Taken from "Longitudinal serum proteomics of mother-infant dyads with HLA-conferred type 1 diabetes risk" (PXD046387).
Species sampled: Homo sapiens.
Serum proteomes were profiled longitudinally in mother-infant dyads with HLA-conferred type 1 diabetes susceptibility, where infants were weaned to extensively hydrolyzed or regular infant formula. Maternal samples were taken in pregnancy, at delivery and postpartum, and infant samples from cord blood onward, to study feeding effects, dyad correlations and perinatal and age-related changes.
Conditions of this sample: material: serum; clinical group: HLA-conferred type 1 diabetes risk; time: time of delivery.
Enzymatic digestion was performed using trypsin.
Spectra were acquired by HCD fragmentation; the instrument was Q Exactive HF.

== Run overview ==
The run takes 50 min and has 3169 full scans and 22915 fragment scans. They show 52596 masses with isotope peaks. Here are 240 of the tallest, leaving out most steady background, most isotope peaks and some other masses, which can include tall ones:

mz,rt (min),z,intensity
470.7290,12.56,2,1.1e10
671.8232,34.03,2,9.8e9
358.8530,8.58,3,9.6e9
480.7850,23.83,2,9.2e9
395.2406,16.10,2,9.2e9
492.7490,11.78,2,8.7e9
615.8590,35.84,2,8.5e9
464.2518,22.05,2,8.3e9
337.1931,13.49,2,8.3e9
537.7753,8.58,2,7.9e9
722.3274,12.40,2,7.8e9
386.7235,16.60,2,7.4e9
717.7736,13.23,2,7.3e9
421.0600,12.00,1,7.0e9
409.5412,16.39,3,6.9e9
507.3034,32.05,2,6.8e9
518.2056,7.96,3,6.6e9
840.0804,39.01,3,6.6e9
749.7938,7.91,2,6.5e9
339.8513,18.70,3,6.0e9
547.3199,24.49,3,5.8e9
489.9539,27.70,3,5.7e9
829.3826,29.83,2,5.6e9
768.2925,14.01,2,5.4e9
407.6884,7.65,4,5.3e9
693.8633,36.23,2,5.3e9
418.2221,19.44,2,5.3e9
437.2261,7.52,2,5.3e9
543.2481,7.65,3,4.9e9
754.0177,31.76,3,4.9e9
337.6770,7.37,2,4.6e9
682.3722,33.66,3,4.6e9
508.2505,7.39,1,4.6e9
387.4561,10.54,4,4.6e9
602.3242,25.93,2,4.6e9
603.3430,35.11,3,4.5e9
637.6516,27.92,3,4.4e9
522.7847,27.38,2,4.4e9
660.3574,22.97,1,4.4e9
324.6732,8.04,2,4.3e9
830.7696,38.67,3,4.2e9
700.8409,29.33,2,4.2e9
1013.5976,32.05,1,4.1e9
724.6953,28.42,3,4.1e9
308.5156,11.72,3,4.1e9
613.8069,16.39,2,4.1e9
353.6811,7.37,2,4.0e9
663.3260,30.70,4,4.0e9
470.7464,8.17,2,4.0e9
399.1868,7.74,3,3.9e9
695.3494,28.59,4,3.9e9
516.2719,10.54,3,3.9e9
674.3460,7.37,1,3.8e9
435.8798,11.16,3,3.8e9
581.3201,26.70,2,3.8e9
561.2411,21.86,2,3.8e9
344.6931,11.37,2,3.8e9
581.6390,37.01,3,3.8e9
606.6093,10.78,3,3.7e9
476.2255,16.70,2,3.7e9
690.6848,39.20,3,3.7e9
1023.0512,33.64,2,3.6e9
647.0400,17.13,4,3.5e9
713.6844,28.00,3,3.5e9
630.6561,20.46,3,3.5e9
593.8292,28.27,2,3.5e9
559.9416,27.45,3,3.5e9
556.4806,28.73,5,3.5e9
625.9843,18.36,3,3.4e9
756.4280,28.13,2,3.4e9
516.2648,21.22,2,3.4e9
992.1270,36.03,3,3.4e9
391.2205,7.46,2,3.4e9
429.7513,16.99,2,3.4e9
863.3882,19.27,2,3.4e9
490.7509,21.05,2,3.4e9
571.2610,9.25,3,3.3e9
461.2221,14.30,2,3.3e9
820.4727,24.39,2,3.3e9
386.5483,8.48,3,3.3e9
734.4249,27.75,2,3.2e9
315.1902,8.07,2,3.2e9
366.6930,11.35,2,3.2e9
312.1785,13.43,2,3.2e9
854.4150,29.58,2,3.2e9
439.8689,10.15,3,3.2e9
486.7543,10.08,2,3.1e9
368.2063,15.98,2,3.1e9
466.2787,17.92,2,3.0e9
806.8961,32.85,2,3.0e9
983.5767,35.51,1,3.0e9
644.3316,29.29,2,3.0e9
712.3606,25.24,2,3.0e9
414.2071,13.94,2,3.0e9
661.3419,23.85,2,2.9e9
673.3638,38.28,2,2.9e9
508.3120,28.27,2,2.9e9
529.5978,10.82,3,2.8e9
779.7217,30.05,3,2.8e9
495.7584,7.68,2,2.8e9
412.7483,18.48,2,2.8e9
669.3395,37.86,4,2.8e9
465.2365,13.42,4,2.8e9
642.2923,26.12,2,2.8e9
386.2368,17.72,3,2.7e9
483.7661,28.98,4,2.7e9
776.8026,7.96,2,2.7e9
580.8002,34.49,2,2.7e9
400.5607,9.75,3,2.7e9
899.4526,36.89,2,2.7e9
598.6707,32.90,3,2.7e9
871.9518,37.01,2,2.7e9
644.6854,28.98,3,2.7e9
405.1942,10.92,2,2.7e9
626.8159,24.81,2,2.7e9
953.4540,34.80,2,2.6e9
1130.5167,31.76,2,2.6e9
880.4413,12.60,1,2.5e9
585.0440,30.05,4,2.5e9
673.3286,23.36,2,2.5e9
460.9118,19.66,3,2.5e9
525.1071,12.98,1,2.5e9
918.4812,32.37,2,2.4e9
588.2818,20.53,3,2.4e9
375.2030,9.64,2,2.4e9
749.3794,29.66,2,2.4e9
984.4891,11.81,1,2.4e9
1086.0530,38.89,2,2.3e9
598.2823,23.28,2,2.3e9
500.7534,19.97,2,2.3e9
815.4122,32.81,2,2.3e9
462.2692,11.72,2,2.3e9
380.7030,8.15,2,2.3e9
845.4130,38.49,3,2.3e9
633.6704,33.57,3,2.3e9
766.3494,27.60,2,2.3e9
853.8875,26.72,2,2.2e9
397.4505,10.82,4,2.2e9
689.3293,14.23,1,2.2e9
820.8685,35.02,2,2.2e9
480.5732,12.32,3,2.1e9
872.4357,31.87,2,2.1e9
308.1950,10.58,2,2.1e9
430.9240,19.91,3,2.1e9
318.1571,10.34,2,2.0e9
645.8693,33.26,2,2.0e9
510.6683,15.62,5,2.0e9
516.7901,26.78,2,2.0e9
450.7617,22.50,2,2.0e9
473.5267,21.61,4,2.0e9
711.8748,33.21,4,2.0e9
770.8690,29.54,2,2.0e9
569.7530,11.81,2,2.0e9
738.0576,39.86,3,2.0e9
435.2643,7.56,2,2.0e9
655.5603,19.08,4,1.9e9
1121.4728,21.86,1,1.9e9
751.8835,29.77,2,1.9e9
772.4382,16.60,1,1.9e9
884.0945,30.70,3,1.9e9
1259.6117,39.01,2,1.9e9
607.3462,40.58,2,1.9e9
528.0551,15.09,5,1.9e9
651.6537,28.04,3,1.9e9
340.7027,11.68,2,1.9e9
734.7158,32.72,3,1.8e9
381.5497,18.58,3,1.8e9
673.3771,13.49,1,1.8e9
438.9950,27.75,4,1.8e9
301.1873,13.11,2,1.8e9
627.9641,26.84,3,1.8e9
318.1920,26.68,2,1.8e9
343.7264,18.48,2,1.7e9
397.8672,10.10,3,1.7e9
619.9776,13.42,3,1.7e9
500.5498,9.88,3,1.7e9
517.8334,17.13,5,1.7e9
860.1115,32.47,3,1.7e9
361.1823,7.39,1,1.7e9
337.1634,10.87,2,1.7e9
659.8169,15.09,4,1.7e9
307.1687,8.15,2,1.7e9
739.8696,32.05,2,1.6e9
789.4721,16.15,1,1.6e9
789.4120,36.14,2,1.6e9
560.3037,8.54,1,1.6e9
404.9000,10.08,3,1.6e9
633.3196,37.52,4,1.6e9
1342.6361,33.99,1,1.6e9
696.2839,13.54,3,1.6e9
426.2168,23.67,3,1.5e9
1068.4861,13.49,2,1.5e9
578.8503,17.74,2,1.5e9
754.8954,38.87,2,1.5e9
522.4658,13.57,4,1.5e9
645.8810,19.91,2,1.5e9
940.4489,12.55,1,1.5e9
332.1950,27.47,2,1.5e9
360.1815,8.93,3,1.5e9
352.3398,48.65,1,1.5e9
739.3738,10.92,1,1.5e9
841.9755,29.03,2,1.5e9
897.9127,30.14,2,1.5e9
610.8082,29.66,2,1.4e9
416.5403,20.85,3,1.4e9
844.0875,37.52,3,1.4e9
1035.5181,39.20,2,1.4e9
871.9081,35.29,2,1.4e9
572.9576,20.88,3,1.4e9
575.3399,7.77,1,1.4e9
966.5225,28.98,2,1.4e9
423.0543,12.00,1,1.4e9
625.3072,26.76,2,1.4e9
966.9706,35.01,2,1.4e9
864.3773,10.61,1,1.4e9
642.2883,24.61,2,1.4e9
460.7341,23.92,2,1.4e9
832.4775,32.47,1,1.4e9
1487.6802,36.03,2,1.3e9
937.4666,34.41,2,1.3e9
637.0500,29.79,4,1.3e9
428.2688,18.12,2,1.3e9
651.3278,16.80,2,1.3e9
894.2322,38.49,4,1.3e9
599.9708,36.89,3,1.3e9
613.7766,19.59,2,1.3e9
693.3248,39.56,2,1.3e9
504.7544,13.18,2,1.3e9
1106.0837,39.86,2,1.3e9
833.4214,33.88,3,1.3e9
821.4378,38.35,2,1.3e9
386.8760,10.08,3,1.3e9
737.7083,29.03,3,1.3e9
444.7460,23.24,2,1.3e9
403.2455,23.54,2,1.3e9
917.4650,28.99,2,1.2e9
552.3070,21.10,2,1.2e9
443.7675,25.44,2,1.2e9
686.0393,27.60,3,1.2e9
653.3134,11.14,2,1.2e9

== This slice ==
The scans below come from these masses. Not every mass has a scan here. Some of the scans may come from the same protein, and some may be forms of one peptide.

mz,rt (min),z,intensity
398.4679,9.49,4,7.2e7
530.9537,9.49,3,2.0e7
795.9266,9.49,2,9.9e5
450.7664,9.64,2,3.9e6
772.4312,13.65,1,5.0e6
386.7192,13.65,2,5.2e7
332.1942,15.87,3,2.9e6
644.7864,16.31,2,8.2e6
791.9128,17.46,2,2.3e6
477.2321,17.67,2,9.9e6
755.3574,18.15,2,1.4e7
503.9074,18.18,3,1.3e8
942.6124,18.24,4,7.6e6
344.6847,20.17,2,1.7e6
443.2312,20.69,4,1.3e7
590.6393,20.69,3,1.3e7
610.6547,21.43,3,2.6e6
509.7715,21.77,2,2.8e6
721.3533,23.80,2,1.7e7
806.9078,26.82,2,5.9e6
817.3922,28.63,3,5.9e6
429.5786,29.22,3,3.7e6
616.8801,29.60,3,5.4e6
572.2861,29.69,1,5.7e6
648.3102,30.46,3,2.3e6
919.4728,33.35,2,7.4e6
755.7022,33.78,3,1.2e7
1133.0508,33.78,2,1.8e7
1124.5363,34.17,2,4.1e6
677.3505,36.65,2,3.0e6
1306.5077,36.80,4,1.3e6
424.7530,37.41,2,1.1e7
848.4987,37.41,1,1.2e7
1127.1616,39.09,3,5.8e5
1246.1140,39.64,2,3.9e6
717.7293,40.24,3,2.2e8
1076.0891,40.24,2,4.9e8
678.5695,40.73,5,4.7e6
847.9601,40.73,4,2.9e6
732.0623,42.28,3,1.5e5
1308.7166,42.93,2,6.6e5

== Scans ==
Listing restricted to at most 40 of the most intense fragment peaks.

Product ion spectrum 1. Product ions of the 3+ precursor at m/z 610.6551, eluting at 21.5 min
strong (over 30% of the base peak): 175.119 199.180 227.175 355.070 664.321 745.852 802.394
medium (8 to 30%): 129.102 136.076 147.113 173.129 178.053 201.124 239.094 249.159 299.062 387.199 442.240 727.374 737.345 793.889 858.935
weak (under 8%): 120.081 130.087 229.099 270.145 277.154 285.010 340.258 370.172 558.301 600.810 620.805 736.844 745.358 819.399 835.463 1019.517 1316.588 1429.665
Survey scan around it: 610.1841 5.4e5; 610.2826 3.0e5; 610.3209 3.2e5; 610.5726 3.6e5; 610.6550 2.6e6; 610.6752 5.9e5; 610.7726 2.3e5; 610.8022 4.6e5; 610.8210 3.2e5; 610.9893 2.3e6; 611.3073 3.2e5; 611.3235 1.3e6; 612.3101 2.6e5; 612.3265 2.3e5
Fragment annotation:
  175.119 y1
  387.199 y3
  727.374 y7
  442.240 y8++
  620.805 y11++
  664.321 y12++
  745.852 y13++
  802.394 y14++
  858.935 y15++
  227.175 b2
  340.258 b3
  370.172 y3-NH3
  736.844 y13-H2O++
  737.345 y13-NH3++
  199.180 a2
  249.159 int(IY-CO)
  277.154 int(IY)
  136.076 imm Y
Rank 1: LLIYSNN(+0.98)QRPSGVPDR
Confidence: outside chance
Also possible: LLIYSN(+0.98)NQRPSGVPDR (outside chance); LLIYSNNQ(+0.98)RPSGVPDR (outside chance)
The doubt is over which residue is modified.

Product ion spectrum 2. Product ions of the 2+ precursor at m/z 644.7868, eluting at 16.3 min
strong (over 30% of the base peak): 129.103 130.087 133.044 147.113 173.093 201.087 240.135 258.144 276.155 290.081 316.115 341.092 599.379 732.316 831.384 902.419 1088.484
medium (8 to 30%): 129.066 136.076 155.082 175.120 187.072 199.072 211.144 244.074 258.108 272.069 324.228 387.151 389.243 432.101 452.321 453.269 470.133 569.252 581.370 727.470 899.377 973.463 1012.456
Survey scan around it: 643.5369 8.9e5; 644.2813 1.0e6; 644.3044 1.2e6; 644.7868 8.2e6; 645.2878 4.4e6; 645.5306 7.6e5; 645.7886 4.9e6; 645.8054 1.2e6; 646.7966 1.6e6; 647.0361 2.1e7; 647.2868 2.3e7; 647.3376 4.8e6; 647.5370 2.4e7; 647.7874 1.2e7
Fragment annotation:
  175.120 y1
  569.252 y4
  732.316 y5
  831.384 y6
  902.419 y7
  1088.484 y9
  201.087 b2
  258.108 b3
  387.151 b4
  173.093 a2
  316.115 int(EGT(+27.99))
  133.044 imm C(cam)
  136.076 imm Y
Rank 1: AEGT(+27.99)AVYYC(+57.02)AR
Confidence: probable

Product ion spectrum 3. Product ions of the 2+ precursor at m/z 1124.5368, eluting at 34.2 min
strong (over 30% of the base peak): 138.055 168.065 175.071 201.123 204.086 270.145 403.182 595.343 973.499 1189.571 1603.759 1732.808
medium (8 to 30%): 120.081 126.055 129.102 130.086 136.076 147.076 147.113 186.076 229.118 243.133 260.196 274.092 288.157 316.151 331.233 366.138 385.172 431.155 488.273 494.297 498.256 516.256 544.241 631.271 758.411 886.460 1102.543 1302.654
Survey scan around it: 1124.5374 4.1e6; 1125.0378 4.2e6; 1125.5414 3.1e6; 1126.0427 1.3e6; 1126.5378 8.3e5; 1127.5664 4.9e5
Fragment annotation:
  147.113 y1
  260.196 y2
  331.233 y3
  494.297 y4
  595.343 y5
  758.411 y6
  886.460 y7
  973.499 y8
  1102.543 y9
  1189.571 y10
  1302.654 y11
  1603.759 y14
  1732.808 y15
  175.071 b2
  288.157 b3
  403.182 b4
  129.102 y1-H2O
  130.086 y1-NH3
  270.145 b3-H2O
  385.172 b4-H2O
  498.256 b5-H2O
  147.076 a2
  201.123 int(SI)
  229.118 int(ID)
  243.133 int(IE)
  316.151 int(SID)
  431.155 int(EN(-17.03)GF)
  120.081 imm F
  136.076 imm Y
Rank 1: SSIDIEN(-17.03)GFISESQYTYALK
Confidence: favoured

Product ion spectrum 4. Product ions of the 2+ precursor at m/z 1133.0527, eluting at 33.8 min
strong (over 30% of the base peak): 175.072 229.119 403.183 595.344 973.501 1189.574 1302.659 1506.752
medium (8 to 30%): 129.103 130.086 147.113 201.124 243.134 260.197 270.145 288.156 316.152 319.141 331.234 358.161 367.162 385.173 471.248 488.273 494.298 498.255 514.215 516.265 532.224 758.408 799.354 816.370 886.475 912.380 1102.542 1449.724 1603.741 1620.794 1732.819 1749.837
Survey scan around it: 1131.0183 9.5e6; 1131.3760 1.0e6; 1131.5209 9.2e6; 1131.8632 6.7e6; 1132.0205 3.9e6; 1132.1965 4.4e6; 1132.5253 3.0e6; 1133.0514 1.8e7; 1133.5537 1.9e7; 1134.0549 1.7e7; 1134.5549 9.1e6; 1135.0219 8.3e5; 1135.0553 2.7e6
Fragment annotation:
  147.113 y1
  260.197 y2
  331.234 y3
  494.298 y4
  595.344 y5
  758.408 y6
  886.475 y7
  973.501 y8
  1102.542 y9
  1189.574 y10
  1302.659 y11
  1449.724 y12
  1506.752 y13
  1620.794 y14
  1749.837 y15
  175.072 b2
  288.156 b3
  403.183 b4
  516.265 b5
  816.370 b8
  129.103 y1-H2O
  130.086 y1-NH3
  1732.819 y15-NH3
  270.145 b3-H2O
  385.173 b4-H2O
  498.255 b5-H2O
  799.354 b8-NH3
  488.273 a5
  201.124 int(SI)
  229.119 int(ID)
  243.134 int(IE)
  316.152 int(SID)
  319.141 int(NGF)
  358.161 int(DIE)
  471.248 int(IDIE)
Rank 1: SSIDIENGFISESQYTYALK
Confidence: secure

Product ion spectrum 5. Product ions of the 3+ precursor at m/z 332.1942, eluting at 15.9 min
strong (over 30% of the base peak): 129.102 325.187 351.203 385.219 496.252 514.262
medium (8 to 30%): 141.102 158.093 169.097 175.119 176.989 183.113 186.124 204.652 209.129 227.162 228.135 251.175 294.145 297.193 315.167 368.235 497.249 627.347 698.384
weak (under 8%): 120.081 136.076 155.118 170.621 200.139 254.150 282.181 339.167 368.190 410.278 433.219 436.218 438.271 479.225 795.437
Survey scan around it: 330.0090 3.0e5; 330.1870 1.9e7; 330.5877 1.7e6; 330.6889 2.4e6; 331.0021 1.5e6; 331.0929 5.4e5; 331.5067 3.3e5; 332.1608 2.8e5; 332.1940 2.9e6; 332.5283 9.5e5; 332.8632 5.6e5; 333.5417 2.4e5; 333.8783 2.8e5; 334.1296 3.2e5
Fragment annotation: -
Rank 1: unidentified

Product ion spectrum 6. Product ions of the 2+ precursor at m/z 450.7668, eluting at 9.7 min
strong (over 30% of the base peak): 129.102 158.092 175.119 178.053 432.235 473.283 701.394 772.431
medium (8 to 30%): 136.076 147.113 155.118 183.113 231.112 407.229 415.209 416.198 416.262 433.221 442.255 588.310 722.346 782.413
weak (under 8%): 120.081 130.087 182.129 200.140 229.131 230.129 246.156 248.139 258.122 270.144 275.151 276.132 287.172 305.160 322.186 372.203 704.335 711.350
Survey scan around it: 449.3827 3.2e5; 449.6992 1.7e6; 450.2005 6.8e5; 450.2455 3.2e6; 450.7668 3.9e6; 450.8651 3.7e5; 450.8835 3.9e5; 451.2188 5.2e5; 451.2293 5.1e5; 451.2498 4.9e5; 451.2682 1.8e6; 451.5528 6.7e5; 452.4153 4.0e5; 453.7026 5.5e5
Fragment annotation:
  175.119 y1
  246.156 y2
  473.283 y4
  588.310 y5
  701.394 y6
  772.431 y7
  200.140 b2
  158.092 y1-NH3
  229.131 y2-NH3
  182.129 b2-H2O
  183.113 b2-NH3
  442.255 precursor-NH3++
Rank 1: KALDNLAR
Confidence: secure

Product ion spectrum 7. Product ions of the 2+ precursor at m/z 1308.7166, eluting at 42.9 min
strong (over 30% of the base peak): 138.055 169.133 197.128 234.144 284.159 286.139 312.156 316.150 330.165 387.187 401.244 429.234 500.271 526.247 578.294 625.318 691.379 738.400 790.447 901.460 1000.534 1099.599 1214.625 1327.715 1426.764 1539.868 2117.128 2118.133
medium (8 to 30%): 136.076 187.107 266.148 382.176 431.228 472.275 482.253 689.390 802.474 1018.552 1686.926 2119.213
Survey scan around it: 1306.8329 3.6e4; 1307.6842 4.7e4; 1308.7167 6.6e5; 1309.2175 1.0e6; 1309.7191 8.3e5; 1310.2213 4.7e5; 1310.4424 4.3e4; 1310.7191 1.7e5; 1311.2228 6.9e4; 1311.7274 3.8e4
Fragment annotation:
  234.144 y2
  526.247 y4
  625.318 y5
  738.400 y6
  901.460 y7
  1000.534 y8
  1099.599 y9
  1214.625 y10
  1327.715 y11
  1426.764 y12
  1539.868 y13
  1686.926 y14
  2117.128 y18
  330.165 b3
  429.234 b4
  500.271 b5
  197.128 b2-H2O
  312.156 b3-H2O
  482.253 b5-H2O
  472.275 a5
  187.107 int(VS)
  266.148 int(PVS-H2O)
  284.159 int(PVS)
  286.139 int(DVA)
  316.150 int(TDV)
  382.176 int(SFF)
  387.187 int(TDVA)
  431.228 int(PVSF)
  578.294 int(PVSFF)
  691.379 int(PVSFFL)
  136.076 imm Y
  2118.133 y18 M+1
Rank 1: LTDVAPVSFFLVLDVVYLVYESK
Confidence: secure

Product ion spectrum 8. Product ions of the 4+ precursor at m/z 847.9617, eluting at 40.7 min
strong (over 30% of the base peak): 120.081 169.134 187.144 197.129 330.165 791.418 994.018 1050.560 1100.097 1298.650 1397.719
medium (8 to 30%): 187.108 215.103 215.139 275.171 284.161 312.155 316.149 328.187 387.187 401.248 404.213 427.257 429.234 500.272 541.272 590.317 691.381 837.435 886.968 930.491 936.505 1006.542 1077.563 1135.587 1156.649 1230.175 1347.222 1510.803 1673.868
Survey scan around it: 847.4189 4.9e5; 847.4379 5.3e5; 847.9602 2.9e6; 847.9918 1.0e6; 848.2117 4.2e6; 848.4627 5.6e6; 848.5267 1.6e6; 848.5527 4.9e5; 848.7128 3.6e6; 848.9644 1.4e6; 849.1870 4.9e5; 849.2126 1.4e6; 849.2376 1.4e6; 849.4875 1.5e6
Against scan 7, the neutral mass is about 772.40 Da heavier. Shared peaks include that scan's b3, b4 and b5. Moved by the same mass: scan 7's y2 to 1006.542 (y9 here), y4 to 1298.650 (y11 here), y5 to 1397.719 (y12 here), y6 to 1510.803 (y13 here), y7 to 1673.868 (y14 here).
Fragment annotation:
  275.171 y3
  404.213 y4
  541.272 y5
  791.418 y7
  1006.542 y9
  1135.587 y10
  1298.650 y11
  1397.719 y12
  1510.803 y13
  1673.868 y14
  837.435 y14++
  886.968 y15++
  936.505 y16++
  994.018 y17++
  1050.560 y18++
  1100.097 y19++
  1156.649 y20++
  1230.175 y21++
  1347.222 y23++
  215.139 b2
  330.165 b3
  429.234 b4
  500.272 b5
  930.491 b9
  1077.563 b10
  387.187 y4-NH3
  197.129 b2-H2O
  312.155 b3-H2O
  187.144 a2
  187.108 int(VS)
  215.103 int(DV)
  284.161 int(PVS)
  316.149 int(TDV)
  328.187 int(VLD)
  427.257 int(VLDV)
  691.381 int(PVSFFL)
  120.081 imm F
Rank 1: LTDVAPVSFFLVLDVVYLVYESKHLHEGAK
Confidence: secure

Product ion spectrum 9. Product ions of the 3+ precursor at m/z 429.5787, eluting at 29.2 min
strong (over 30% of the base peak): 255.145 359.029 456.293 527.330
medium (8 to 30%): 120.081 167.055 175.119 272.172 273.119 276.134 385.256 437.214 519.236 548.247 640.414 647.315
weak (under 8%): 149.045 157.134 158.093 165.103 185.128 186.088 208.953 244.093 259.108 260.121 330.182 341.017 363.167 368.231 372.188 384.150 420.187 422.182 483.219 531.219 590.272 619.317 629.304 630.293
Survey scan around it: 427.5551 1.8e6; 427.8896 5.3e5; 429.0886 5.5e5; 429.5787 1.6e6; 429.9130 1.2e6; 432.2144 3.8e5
Fragment annotation:
  175.119 y1
  272.172 y2
  385.256 y3
  456.293 y4
  527.330 y5
  640.414 y6
  276.134 b2
  363.167 b3
  420.187 b4
  548.247 b5
  647.315 b6
  158.093 y1-NH3
  255.145 y2-NH3
  368.231 y3-NH3
  259.108 b2-NH3
  531.219 b5-NH3
  629.304 b6-H2O
  630.293 b6-NH3
  619.317 a6
  157.134 int(LA-CO)
  185.128 int(LA)
  186.088 int(GQ)
  273.119 int(QSG)
  372.188 int(SGQV)
  120.081 imm F
Rank 1: FQSGQVLAALPR
Confidence: secure

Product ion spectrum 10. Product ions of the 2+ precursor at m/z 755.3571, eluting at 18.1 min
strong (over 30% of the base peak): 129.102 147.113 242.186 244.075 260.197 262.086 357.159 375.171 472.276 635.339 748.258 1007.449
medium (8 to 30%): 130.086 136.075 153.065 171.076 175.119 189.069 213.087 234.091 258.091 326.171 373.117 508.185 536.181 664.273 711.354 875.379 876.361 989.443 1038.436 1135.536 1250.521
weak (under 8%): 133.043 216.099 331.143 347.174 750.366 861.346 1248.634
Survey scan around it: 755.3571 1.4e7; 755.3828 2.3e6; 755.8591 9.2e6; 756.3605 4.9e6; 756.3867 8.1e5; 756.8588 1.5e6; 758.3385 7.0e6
Fragment annotation:
  147.113 y1
  260.197 y2
  472.276 y4
  635.339 y5
  750.366 y6
  1007.449 y8
  1135.536 y9
  1248.634 y10
  262.086 b2
  375.171 b3
  875.379 b7
  1038.436 b8
  1250.521 b10
  129.102 y1-H2O
  130.086 y1-NH3
  242.186 y2-H2O
  989.443 y8-H2O
  244.075 b2-H2O
  357.159 b3-H2O
  133.043 a1
  234.091 a2
  347.174 a3
  213.087 int(PD)
  258.091 int(PC(+57.02))
  326.171 int(PDI)
  373.117 int(PC(+57.02)D)
  536.181 int(PC(+57.02)DY)
  748.258 int(PC(+57.02)DYPD)
  136.075 imm Y
Rank 1: C(+57.02)TLKPC(+57.02)DYPDIK
Confidence: secure

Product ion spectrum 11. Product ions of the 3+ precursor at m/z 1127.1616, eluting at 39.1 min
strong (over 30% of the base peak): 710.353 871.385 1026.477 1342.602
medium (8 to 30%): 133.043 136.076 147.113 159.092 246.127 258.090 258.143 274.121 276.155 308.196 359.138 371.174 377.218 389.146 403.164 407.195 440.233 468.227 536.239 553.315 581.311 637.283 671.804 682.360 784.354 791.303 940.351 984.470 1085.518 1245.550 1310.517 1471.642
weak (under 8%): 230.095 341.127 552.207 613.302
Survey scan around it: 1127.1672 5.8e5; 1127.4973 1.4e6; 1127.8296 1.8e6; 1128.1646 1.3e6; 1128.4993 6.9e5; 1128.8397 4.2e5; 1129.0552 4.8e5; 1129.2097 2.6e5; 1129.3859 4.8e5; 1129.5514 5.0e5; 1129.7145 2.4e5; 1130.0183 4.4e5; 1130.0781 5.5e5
Fragment annotation:
  147.113 y1
  276.155 y2
  407.195 y3
  536.239 y4
  637.283 y5
  784.354 y6
  871.385 y7
  984.470 y8
  1085.518 y9
  1245.550 y10
  1342.602 y11
  671.804 y11++
  1471.642 y12
  1026.477 y17++
  940.351 b8
  258.143 y2-H2O
  791.303 b7-H2O
  1310.517 b11-H2O
  230.095 int(PC(+57.02)-CO)
  246.127 int(C(+57.02)L-CO)
  258.090 int(PC(+57.02))
  274.121 int(C(+57.02)L)
  308.196 int(PPL)
  341.127 int(PC(+57.02)T-H2O)
  359.138 int(PC(+57.02)T)
  371.174 int(PLC(+57.02))
  389.146 int(C(+57.02)LD)
  403.164 int(C(+57.02)LE)
  468.227 int(PPLC(+57.02))
  581.311 int(PPLC(+57.02)L)
  613.302 int(PLC(+57.02)LE)
  710.353 int(PPLC(+57.02)LE)
  133.043 imm C(cam)
  136.076 imm Y
  159.092 imm W
Rank 1: EAYC(+57.02)LDGMWTTPPLC(+57.02)LEPC(+57.02)TLSFTEMEK
Confidence: secure

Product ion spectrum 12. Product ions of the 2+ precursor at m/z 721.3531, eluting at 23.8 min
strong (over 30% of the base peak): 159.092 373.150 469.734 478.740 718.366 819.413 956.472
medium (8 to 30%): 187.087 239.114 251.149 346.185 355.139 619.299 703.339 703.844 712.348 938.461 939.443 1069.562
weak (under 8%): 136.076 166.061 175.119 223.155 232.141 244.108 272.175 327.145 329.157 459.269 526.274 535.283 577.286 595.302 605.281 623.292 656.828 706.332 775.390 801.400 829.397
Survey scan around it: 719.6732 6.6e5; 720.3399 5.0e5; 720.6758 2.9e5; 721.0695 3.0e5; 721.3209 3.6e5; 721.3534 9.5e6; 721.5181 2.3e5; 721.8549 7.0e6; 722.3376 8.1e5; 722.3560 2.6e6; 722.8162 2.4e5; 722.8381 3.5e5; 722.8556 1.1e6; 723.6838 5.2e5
Fragment annotation:
  175.119 y1
  232.141 y2
  346.185 y3
  459.269 y4
  619.299 y5
  718.366 y6
  819.413 y7
  956.472 y8
  478.740 y8++
  1069.562 y9
  535.283 y9++
  656.828 y11++
  373.150 b3
  623.292 b5
  329.157 y3-NH3
  801.400 y7-H2O
  938.461 y8-H2O
  939.443 y8-NH3
  469.734 y8-H2O++
  526.274 y9-H2O++
  355.139 b3-H2O
  605.281 b5-H2O
  706.332 b6-H2O
  595.302 a5
  712.348 precursor-H2O++
  223.155 int(IH-CO)
  239.114 int(HT)
  244.108 int(GW)
  251.149 int(IH)
  159.092 imm W
Rank 1: EGWIHTVC(+57.02)INGR
Confidence: secure

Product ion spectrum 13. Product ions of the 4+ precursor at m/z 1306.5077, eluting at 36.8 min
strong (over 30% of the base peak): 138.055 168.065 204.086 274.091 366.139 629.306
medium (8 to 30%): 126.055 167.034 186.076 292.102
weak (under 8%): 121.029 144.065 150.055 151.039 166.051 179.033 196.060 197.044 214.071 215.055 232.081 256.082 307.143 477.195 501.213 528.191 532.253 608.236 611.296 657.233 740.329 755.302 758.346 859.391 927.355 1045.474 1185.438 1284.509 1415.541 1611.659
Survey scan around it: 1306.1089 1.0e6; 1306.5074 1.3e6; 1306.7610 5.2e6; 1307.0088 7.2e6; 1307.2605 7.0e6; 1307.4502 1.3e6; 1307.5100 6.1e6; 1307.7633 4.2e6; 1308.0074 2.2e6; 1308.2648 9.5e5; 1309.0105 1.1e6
Fragment annotation: -
Rank 1: none found

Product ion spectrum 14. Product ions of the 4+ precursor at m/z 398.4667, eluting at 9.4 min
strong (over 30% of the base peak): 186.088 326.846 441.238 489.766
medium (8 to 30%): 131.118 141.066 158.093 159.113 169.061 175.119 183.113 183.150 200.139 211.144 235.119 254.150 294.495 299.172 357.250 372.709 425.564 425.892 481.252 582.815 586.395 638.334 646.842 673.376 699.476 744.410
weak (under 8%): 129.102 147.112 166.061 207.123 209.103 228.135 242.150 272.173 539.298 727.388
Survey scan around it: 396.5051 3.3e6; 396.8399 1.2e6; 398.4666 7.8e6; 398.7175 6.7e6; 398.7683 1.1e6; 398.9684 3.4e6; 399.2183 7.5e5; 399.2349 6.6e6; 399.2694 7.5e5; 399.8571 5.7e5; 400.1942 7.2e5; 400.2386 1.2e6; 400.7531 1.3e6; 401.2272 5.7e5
Fragment annotation:
  175.119 y1
  272.173 y2
  673.376 y6
  744.410 y7
  372.709 y7++
  441.238 y8++
  294.495 y8+++
  489.766 y9++
  326.846 y9+++
  539.298 y10++
  582.815 y11++
  646.842 y12++
  186.088 b2
  299.172 b3
  727.388 y7-NH3
  481.252 y9-NH3++
  638.334 y12-NH3++
  169.061 b2-NH3
  158.093 a2
  200.139 int(NL-CO)
  207.123 int(PH-CO)
  209.103 int(HA)
  228.135 int(NL)
  235.119 int(PH)
  242.150 int(LQ)
Rank 1: ANLQSVPHASASRPR
Confidence: secure

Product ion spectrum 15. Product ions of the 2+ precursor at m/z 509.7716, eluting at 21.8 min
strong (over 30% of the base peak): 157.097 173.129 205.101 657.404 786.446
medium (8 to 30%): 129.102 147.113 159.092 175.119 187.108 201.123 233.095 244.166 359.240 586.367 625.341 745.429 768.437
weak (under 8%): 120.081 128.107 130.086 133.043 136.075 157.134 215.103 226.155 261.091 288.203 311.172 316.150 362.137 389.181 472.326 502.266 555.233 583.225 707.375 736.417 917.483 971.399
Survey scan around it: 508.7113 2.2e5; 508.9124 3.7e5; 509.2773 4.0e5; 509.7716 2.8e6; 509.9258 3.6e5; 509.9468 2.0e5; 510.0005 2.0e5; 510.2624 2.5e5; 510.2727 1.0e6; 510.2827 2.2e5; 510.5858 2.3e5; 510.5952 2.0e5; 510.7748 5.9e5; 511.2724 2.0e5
Fragment annotation:
  175.119 y1
  288.203 y2
  359.240 y3
  472.326 y4
  586.367 y5
  657.404 y6
  786.446 y7
  917.483 y8
  233.095 b2
  362.137 b3
  768.437 y7-H2O
  205.101 a2
  261.091 int(ME)
Rank 1: TMEANLALR
Confidence: secure

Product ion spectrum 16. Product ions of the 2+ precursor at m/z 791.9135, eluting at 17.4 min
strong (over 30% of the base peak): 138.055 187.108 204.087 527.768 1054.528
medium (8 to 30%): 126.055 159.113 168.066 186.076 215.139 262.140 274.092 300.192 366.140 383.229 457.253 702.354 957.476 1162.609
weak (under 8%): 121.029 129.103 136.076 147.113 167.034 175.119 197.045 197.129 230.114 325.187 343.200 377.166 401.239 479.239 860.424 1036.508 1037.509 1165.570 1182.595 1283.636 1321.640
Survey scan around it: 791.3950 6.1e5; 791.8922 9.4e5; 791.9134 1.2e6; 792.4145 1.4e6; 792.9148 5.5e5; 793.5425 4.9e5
Fragment annotation:
  175.119 y1
  457.253 y4
  702.354 y7
  860.424 y9
  957.476 y10
  479.239 y10++
  1054.528 y11
  527.768 y11++
  1182.595 y12
  1283.636 y13
  187.108 b2
  300.192 b3
  401.239 b4
  1037.509 y11-NH3
  1165.570 y12-NH3
  383.229 b4-H2O
  159.113 a2
  197.129 int(LT-H2O)
  215.139 int(LT)
  230.114 int(TQ)
  325.187 int(LTQ-H2O)
  343.200 int(LTQ)
Rank 1: SVLTQPPSASGTPGQR
Confidence: secure

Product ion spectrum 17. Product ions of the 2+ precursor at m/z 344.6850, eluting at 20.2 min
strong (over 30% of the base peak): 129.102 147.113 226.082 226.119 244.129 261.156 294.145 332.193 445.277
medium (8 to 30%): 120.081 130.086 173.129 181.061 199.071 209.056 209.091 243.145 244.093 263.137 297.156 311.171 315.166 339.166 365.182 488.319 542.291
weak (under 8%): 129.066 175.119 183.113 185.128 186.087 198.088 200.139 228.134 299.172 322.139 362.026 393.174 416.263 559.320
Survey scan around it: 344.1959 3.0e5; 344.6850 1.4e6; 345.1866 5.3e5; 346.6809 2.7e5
Fragment annotation:
  332.193 y3
  445.277 y4
  559.320 y6
  244.093 b3
  542.291 b6
  129.066 y1-H2O
  186.087 y2-H2O
  315.166 y3-NH3
  226.082 b3-H2O
  339.166 b4-H2O
  263.137 b6-NH3++
  228.134 int(GGL)
Rank 1: EGGLKGQ
Confidence: favoured

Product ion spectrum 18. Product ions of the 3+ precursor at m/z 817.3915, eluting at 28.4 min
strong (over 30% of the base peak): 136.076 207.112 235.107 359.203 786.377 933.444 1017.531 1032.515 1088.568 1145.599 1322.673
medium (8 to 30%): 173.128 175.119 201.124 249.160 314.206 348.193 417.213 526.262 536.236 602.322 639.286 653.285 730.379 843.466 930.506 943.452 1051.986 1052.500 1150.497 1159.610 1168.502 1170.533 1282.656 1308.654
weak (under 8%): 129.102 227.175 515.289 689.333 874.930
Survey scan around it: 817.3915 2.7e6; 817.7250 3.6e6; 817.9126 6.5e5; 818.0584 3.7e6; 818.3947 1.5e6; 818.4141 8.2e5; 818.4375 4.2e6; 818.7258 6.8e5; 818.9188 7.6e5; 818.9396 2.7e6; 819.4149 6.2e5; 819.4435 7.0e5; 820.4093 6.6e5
Fragment annotation:
  175.119 y1
  526.262 y4
  786.377 y6
  933.444 y7
  1032.515 y8
  1145.599 y9
  1282.656 y10
  1051.986 y17++
  235.107 b2
  348.193 b3
  1168.502 b10
  653.285 b11++
  417.213 b4-H2O
  1150.497 b10-H2O
  207.112 a2
  173.128 int(IS-CO)
  201.124 int(IS)
  136.076 imm Y
Rank 1: AYISMHSYSQHIVFPYSYTR
Confidence: secure

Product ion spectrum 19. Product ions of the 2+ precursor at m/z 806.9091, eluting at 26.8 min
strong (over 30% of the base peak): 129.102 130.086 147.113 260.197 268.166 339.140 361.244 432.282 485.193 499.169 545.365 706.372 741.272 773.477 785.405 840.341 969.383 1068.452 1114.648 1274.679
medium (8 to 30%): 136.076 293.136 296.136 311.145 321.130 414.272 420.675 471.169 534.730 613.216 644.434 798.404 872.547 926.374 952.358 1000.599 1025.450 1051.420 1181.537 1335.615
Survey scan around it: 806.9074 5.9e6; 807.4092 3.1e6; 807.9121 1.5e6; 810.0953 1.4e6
Fragment annotation:
  147.113 y1
  260.197 y2
  361.244 y3
  432.282 y4
  545.365 y5
  644.434 y6
  773.477 y7
  872.547 y8
  1000.599 y9
  1114.648 y10
  1274.679 y11
  706.372 y12++
  339.140 b3
  499.169 b4
  613.216 b5
  741.272 b6
  840.341 b7
  420.675 b7++
  969.383 b8
  485.193 b8++
  1068.452 b9
  534.730 b9++
  1181.537 b10
  129.102 y1-H2O
  130.086 y1-NH3
  414.272 y4-H2O
  321.130 b3-H2O
  952.358 b8-NH3
  1051.420 b9-NH3
  1335.615 b12-H2O
  311.145 a3
  798.404 precursor-NH3++
Rank 1: (+43.01)-GTHC(+57.02)NQVEVIATLK
Confidence: favoured

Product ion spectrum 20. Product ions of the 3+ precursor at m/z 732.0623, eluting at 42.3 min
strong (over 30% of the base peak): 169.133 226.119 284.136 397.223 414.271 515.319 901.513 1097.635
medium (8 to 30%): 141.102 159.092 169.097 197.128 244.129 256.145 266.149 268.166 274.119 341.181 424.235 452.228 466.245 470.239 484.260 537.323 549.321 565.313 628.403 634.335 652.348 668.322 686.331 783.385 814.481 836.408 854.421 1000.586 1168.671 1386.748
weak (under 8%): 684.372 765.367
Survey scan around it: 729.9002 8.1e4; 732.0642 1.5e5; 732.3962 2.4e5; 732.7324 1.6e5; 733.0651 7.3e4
Fragment annotation:
  414.271 y4
  515.319 y5
  628.403 y6
  814.481 y7
  901.513 y8
  1000.586 y9
  1097.635 y10
  549.321 y10++
  1168.671 y11
  1386.748 y13
  244.129 b2
  341.181 b3
  226.119 b2-H2O
  141.102 int(PA-CO)
  169.097 int(PA)
  169.133 int(PV-CO)
  197.128 int(PV)
  266.149 int(PAP)
  268.166 int(APV)
  274.119 int(SW)
  397.223 int(PWL)
  452.228 int(PAPW)
  470.239 int(PVSW)
  565.313 int(PAPWL)
  652.348 int(PAPWLS)
  684.372 int(PVSWIT)
  686.331 int(PWLSMA)
  159.092 imm W
Rank 1: (+43.01)-SLPAPWLSMAPVSWITPGLK
Confidence: probable

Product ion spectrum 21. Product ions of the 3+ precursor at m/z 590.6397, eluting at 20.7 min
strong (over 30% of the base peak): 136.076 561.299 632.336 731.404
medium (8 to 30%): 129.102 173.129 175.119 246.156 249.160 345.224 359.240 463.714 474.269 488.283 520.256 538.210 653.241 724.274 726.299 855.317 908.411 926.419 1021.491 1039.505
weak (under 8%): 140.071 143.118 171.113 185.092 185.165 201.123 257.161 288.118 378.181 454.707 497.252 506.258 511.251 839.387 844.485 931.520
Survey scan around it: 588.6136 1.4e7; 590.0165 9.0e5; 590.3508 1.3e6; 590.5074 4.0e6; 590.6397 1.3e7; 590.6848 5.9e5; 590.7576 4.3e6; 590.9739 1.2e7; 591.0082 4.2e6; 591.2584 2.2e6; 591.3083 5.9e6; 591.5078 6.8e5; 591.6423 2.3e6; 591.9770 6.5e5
Fragment annotation:
  175.119 y1
  345.224 y3
  474.269 y4
  561.299 y5
  632.336 y6
  731.404 y7
  844.485 y8
  931.520 y9
  726.299 b6
  839.387 b7
  926.419 b8
  463.714 b8++
  1039.505 b9
  520.256 b9++
  257.161 y2-NH3
  908.411 b8-H2O
  454.707 b8-H2O++
  1021.491 b9-H2O
  511.251 b9-H2O++
  143.118 int(VA-CO)
  171.113 int(VA)
  173.129 int(LS-CO)
  201.123 int(LS)
  288.118 int(ASE)
Rank 1: SKDHEELSLVASEAVR
Confidence: secure

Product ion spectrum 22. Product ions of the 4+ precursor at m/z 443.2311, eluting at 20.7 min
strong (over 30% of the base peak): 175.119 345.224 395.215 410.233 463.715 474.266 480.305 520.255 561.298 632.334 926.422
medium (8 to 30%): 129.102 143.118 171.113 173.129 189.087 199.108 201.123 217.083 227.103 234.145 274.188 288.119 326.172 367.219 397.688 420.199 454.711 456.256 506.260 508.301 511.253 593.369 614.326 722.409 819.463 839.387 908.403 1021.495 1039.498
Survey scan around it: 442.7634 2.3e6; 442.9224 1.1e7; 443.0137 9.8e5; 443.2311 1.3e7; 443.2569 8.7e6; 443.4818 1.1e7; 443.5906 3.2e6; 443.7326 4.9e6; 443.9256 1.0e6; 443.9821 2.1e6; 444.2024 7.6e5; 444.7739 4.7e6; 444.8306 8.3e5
The same neutral mass as scan 21, at another charge and at about the same time. The peaks in common include that scan's b8++, b9, b9++, y1, y3, y4, y5 and y6.
Fragment annotation:
  175.119 y1
  274.188 y2
  345.224 y3
  474.266 y4
  561.298 y5
  632.334 y6
  839.387 b7
  420.199 b7++
  926.422 b8
  463.715 b8++
  1039.498 b9
  520.255 b9++
  456.256 y4-H2O
  614.326 y6-H2O
  199.108 b2-NH3
  908.403 b8-H2O
  454.711 b8-H2O++
  1021.495 b9-H2O
  511.253 b9-H2O++
  143.118 int(VA-CO)
  171.113 int(VA)
  173.129 int(LS-CO)
  189.087 int(SE-CO)
  201.123 int(LS)
  217.083 int(SE)
  288.119 int(ASE)
Rank 1: SKDHEELSLVASEAVR
Confidence: secure
Likely co-fragmented peptide: RTHLPEVFLSK, charge 3, m/z 442.92; its peaks: y2 234.145, b3 395.215, b4 508.301, y5 593.369, y6 722.409, y7 819.463

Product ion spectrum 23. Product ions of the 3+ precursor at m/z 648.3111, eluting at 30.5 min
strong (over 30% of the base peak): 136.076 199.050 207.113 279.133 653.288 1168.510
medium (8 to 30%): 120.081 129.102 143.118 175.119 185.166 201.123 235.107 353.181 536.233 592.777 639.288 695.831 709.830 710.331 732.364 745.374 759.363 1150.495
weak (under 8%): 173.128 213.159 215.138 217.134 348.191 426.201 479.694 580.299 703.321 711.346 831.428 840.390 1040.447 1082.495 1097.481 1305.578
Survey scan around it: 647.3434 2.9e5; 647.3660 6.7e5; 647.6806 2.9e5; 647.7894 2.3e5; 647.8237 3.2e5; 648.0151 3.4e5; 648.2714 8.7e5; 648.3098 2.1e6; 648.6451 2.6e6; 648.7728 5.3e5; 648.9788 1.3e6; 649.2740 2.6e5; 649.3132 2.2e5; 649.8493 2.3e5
Relative to scan 18, this peptide measures about 507.24 Da lighter. Recurring here: scan 18's b2, b3, b10 and b11++. Shifted by that mass: that scan's y6 to 279.133 (y2 here), y7 to 426.201 (y3 here).
Fragment annotation:
  279.133 y2
  426.201 y3
  235.107 b2
  348.191 b3
  703.321 b6
  1040.447 b9
  1168.510 b10
  1305.578 b11
  653.288 b11++
  709.830 b12++
  759.363 b13++
  1150.495 b10-H2O
  207.113 a2
  173.128 int(IS-CO)
  185.166 int(IV-CO)
  201.123 int(IS)
  213.159 int(IV)
  120.081 imm F
  136.076 imm Y
  710.331 b12++ M+1
Rank 1: AYISMHSYSQHIVFPY
Confidence: secure

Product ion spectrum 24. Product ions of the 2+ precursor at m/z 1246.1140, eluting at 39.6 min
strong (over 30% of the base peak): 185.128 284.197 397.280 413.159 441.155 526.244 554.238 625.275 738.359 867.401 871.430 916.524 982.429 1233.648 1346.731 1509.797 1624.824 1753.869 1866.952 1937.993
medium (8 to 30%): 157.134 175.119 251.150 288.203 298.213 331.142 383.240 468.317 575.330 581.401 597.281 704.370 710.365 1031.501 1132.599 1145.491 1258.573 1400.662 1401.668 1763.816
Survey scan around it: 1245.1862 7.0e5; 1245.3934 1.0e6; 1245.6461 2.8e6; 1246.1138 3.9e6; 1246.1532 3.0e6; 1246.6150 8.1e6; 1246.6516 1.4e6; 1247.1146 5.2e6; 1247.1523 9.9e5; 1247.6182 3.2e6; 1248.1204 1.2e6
Fragment annotation:
  175.119 y1
  288.203 y2
  575.330 y4
  704.370 y5
  916.524 y7
  1132.599 y9
  1233.648 y10
  1346.731 y11
  1509.797 y12
  1624.824 y13
  1753.869 y14
  1866.952 y15
  1937.993 y16
  441.155 b4
  554.238 b5
  625.275 b6
  738.359 b7
  867.401 b8
  982.429 b9
  1145.491 b10
  1258.573 b11
  413.159 a4
  526.244 a5
  597.281 a6
  710.365 a7
  157.134 int(LA-CO)
  185.128 int(LA)
  251.150 int(HL)
  298.213 int(LAL)
Rank 1: MGDHLALEDYLTTDLVETWLR
Confidence: secure

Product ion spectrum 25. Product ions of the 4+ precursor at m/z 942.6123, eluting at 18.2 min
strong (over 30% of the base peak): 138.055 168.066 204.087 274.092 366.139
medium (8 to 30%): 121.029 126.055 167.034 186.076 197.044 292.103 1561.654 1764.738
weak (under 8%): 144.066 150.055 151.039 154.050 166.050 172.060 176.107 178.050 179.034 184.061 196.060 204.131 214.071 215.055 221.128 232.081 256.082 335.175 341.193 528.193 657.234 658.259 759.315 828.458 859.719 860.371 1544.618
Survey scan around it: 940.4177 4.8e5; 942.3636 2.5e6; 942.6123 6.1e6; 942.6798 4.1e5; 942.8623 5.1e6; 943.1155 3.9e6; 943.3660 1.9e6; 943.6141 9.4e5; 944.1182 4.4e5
Fragment annotation:
  204.131 y2
  335.175 y3
  658.259 y5
  759.315 y6
  860.371 y7
  138.055 ox HexNAc fragment
  144.066 ox HexNAc fragment
  168.066 ox HexNAc-2H2O
  186.076 ox HexNAc-H2O
  204.087 ox HexNAc
  274.092 ox NeuAc-H2O
  292.103 ox NeuAc
  366.139 ox HexHexNAc
  528.193 ox Hex2HexNAc
  657.234 ox HexHexNAcNeuAc
  1561.654 Y0
  1764.738 Y1
Rank 1: ISEEN(+2204.77)ETTC(+57.02)YMGK as its M+1 isotope
Confidence: probable

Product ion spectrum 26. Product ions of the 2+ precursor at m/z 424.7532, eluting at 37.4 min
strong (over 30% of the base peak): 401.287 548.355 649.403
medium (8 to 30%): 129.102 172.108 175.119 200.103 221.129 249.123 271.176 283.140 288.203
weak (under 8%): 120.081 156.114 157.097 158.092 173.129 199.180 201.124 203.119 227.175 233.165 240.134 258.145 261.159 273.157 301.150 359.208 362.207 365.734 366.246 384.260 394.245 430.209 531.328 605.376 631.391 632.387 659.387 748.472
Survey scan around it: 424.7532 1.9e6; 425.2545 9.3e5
Fragment annotation:
  175.119 y1
  288.203 y2
  401.287 y3
  548.355 y4
  649.403 y5
  748.472 y6
  200.103 b2
  301.150 b3
  158.092 y1-NH3
  271.176 y2-NH3
  384.260 y3-NH3
  531.328 y4-NH3
  631.391 y5-H2O
  365.734 y6-H2O++
  283.140 b3-H2O
  430.209 b4-H2O
  172.108 a2
  273.157 a3
  173.129 int(VT-CO)
  199.180 int(LL-CO)
  201.124 int(VT)
  221.129 int(TF-CO)
  227.175 int(LL)
  233.165 int(FL-CO)
  249.123 int(TF)
  261.159 int(FL)
  362.207 int(TFL)
  120.081 imm F
Rank 1: (+43.01)-GVTFLLR
Confidence: probable

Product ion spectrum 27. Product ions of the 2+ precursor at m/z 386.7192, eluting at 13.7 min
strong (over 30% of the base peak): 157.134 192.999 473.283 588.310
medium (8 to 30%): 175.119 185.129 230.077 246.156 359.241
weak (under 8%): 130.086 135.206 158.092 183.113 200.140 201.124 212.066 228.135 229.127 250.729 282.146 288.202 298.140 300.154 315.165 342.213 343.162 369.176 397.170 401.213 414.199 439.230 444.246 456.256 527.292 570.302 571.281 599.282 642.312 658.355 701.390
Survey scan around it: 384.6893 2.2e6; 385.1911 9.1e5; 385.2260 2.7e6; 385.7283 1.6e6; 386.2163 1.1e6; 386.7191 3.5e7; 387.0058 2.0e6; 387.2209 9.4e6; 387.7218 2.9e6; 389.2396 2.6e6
Against scan 6, this peptide measures about 128.10 Da lighter. Shared peaks include that scan's y1, y2, y4, y5 and y6.
Fragment annotation:
  175.119 y1
  246.156 y2
  359.241 y3
  473.283 y4
  588.310 y5
  701.390 y6
  185.129 b2
  300.154 b3
  414.199 b4
  158.092 y1-NH3
  229.127 y2-NH3
  342.213 y3-NH3
  456.256 y4-NH3
  570.302 y5-H2O
  571.281 y5-NH3
  282.146 b3-H2O
  397.170 b4-NH3
  157.134 a2
  200.140 int(NL-CO)
  228.135 int(NL)
  230.077 int(DN)
  343.162 int(LDN)
Rank 1: ALDNLAR
Confidence: secure

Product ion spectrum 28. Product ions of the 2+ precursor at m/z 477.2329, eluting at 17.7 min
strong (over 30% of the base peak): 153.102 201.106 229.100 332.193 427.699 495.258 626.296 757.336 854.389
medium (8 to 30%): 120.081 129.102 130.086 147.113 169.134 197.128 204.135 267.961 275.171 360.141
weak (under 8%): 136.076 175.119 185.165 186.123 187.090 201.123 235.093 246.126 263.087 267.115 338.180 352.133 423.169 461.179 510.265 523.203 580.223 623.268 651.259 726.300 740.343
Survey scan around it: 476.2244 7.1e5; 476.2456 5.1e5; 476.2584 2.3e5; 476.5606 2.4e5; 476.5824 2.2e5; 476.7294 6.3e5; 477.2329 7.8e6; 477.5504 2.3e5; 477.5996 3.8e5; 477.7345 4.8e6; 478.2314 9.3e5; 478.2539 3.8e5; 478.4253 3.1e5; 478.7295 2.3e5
Fragment annotation:
  147.113 y1
  204.135 y2
  275.171 y3
  332.193 y4
  495.258 y5
  626.296 y6
  757.336 y7
  854.389 y8
  427.699 y8++
  197.128 b2
  129.102 y1-H2O
  130.086 y1-NH3
  186.123 y2-H2O
  169.134 a2
  201.106 int(PM-CO)
  229.100 int(PM)
  235.093 int(MM-CO)
  263.087 int(MM)
  352.133 int(MYG)
  360.141 int(PMM)
  423.169 int(MYGA)
  523.203 int(PMMY)
  580.223 int(PMMYG)
  651.259 int(PMMYGA)
  136.076 imm Y
Rank 1: VPMMYGAGK
Confidence: secure

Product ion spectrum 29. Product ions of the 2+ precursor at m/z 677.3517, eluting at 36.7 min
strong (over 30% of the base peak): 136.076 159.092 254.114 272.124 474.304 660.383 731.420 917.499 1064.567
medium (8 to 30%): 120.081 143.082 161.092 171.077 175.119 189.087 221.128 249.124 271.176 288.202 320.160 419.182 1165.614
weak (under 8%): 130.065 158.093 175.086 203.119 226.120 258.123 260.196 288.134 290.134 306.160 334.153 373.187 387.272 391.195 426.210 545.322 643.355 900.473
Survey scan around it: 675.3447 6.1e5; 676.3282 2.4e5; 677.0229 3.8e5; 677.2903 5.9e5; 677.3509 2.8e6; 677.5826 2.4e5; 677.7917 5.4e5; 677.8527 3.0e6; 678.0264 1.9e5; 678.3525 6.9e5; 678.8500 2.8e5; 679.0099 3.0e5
Fragment annotation:
  175.119 y1
  288.202 y2
  387.272 y3
  474.304 y4
  660.383 y5
  731.420 y6
  917.499 y7
  1064.567 y8
  1165.614 y9
  189.087 b2
  290.134 b3
  158.093 y1-NH3
  271.176 y2-NH3
  643.355 y5-NH3
  900.473 y7-NH3
  171.077 b2-H2O
  272.124 b3-H2O
  161.092 a2
  221.128 int(TF-CO)
  249.124 int(TF)
  258.123 int(WA)
  306.160 int(FW-CO)
  334.153 int(FW)
  373.187 int(WSV)
  120.081 imm F
  159.092 imm W
Rank 1: STTFWAWSVLR
Confidence: secure

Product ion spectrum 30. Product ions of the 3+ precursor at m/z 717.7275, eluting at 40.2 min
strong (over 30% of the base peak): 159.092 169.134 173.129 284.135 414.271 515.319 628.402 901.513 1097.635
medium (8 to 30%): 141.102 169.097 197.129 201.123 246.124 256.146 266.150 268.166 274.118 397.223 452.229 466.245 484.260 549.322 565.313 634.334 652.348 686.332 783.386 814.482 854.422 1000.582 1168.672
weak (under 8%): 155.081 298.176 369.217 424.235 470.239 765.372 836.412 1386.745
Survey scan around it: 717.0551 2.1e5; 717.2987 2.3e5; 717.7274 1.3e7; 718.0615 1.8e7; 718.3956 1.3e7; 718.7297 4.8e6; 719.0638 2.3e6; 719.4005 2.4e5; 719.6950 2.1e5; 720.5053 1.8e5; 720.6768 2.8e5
Against scan 20, this peptide measures about 43.00 Da lighter. Shared peaks include scan 20's y6, y7, y8, y9, y10, y10++, y11 and y13. Moved by the same mass: scan 20's b2 to 201.123, b3 to 298.176.
Fragment annotation:
  414.271 y4
  515.319 y5
  628.402 y6
  814.482 y7
  901.513 y8
  1000.582 y9
  1097.635 y10
  549.322 y10++
  1168.672 y11
  1386.745 y13
  201.123 b2
  298.176 b3
  369.217 b4
  652.348 b6
  634.334 b6-H2O
  173.129 a2
  141.102 int(PA-CO)
  155.081 int(PG)
  169.097 int(PA)
  169.134 int(PV-CO)
  197.129 int(PV)
  246.124 int(SW-CO)
  266.150 int(PAP)
  268.166 int(APV)
  274.118 int(SW)
  397.223 int(PWL)
  452.229 int(PAPW)
  470.239 int(PVSW)
  565.313 int(PAPWL)
  686.332 int(PWLSMA)
  159.092 imm W
Rank 1: SLPAPWLSMAPVSWITPGLK
Confidence: secure

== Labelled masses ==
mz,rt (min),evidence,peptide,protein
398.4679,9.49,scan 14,ANLQSVPHASASRPR,APOL1
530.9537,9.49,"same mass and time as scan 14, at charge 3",ANLQSVPHASASRPR,APOL1
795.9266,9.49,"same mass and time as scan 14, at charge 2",ANLQSVPHASASRPR,APOL1
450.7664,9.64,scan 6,KALDNLAR,APOL1
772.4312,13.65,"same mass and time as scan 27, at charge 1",ALDNLAR,APOL1
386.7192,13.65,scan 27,ALDNLAR,APOL1
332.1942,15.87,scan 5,unlabelled,-
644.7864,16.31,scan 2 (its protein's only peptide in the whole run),AEGT(+27.99)AVYYC(+57.02)AR,IGHV3-38 (rests on one peptide)
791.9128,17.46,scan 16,SVLTQPPSASGTPGQR,IGLV1-44 (or a close relative)
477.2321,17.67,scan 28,VPMMYGAGK,SERPINA10
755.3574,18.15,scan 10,C(+57.02)TLKPC(+57.02)DYPDIK,CFH
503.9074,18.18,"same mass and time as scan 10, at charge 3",C(+57.02)TLKPC(+57.02)DYPDIK,CFH
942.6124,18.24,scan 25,ISEEN(+2204.77)ETTC(+57.02)YMGK as its M+1 isotope,CFH
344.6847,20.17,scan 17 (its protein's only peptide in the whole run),EGGLKGQ (uncertain),"COL18A1, if the peptide is right (rests on one peptide)"
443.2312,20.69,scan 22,SKDHEELSLVASEAVR,CPB2
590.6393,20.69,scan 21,SKDHEELSLVASEAVR,CPB2
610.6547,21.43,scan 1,LLIYSNN(+0.98)QRPSGVPDR (site uncertain),IGLV1-44 (or a close relative)
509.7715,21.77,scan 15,TMEANLALR,C2
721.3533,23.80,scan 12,EGWIHTVC(+57.02)INGR,CFH
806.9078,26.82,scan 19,(+43.01)-GTHC(+57.02)NQVEVIATLK (uncertain),"PPBP, if the peptide is right"
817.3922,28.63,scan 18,AYISMHSYSQHIVFPYSYTR,CPB2
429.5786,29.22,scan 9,FQSGQVLAALPR,CPB2
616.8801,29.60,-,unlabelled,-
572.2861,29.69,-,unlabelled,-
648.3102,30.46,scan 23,AYISMHSYSQHIVFPY,CPB2
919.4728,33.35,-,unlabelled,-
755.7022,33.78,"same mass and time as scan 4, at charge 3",SSIDIENGFISESQYTYALK,CFH
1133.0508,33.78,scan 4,SSIDIENGFISESQYTYALK,CFH
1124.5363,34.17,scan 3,SSIDIEN(-17.03)GFISESQYTYALK (uncertain),"CFH, if the peptide is right"
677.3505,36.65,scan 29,STTFWAWSVLR,Immunoglobulin delta heavy chain (P0DOX3) (or a close relative)
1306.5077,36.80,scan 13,unlabelled,-
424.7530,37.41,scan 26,(+43.01)-GVTFLLR,A1BG
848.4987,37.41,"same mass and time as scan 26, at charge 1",(+43.01)-GVTFLLR,A1BG
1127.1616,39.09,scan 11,EAYC(+57.02)LDGMWTTPPLC(+57.02)LEPC(+57.02)TLSFTEMEK,F13B
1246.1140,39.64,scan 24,MGDHLALEDYLTTDLVETWLR,SERPINA10
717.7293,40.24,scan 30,SLPAPWLSMAPVSWITPGLK,A1BG
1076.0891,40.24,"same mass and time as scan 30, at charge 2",SLPAPWLSMAPVSWITPGLK,A1BG
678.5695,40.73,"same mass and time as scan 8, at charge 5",LTDVAPVSFFLVLDVVYLVYESKHLHEGAK,APOL1
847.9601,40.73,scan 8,LTDVAPVSFFLVLDVVYLVYESKHLHEGAK,APOL1
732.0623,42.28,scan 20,(+43.01)-SLPAPWLSMAPVSWITPGLK,A1BG
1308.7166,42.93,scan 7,LTDVAPVSFFLVLDVVYLVYESK,APOL1

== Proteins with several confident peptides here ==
- Scans 1 and 16: 2 peptides of Immunoglobulin lambda variable 1-44 (IGLV1-44, P01699). These scans cover residues 21-36 and 66-81 of its 117 residues. Each could also come from a close relative.
- Scans 4, 10, 12 and 25: 4 peptides of Complement factor H (CFH, P08603). These scans cover residues 320-331, 451-470, 785-796 and 907-919 of its 1231 residues. Scan 3 may belong here too.
- Scans 6, 7, 8, 14 and 27: 5 peptides of Apolipoprotein L1 (APOL1, O14791). These scans cover residues 113-120, 291-305 and 335-364 of its 398 residues.
- Scans 9, 18, 21, 22 and 23: 4 peptides of Carboxypeptidase B2 (CPB2, Q96IY4). These scans cover residues 23-34, 305-324 and 327-342 of its 423 residues.
- Scans 20, 26 and 30: 2 peptides of Alpha-1B-glycoprotein (A1BG, P04217). These scans cover residues 115-134 and 145-151 of its 495 residues.
- Scans 24 and 28: 2 peptides of Protein Z-dependent protease inhibitor (SERPINA10, Q9UK55). These scans cover residues 266-274 and 306-326 of its 444 residues.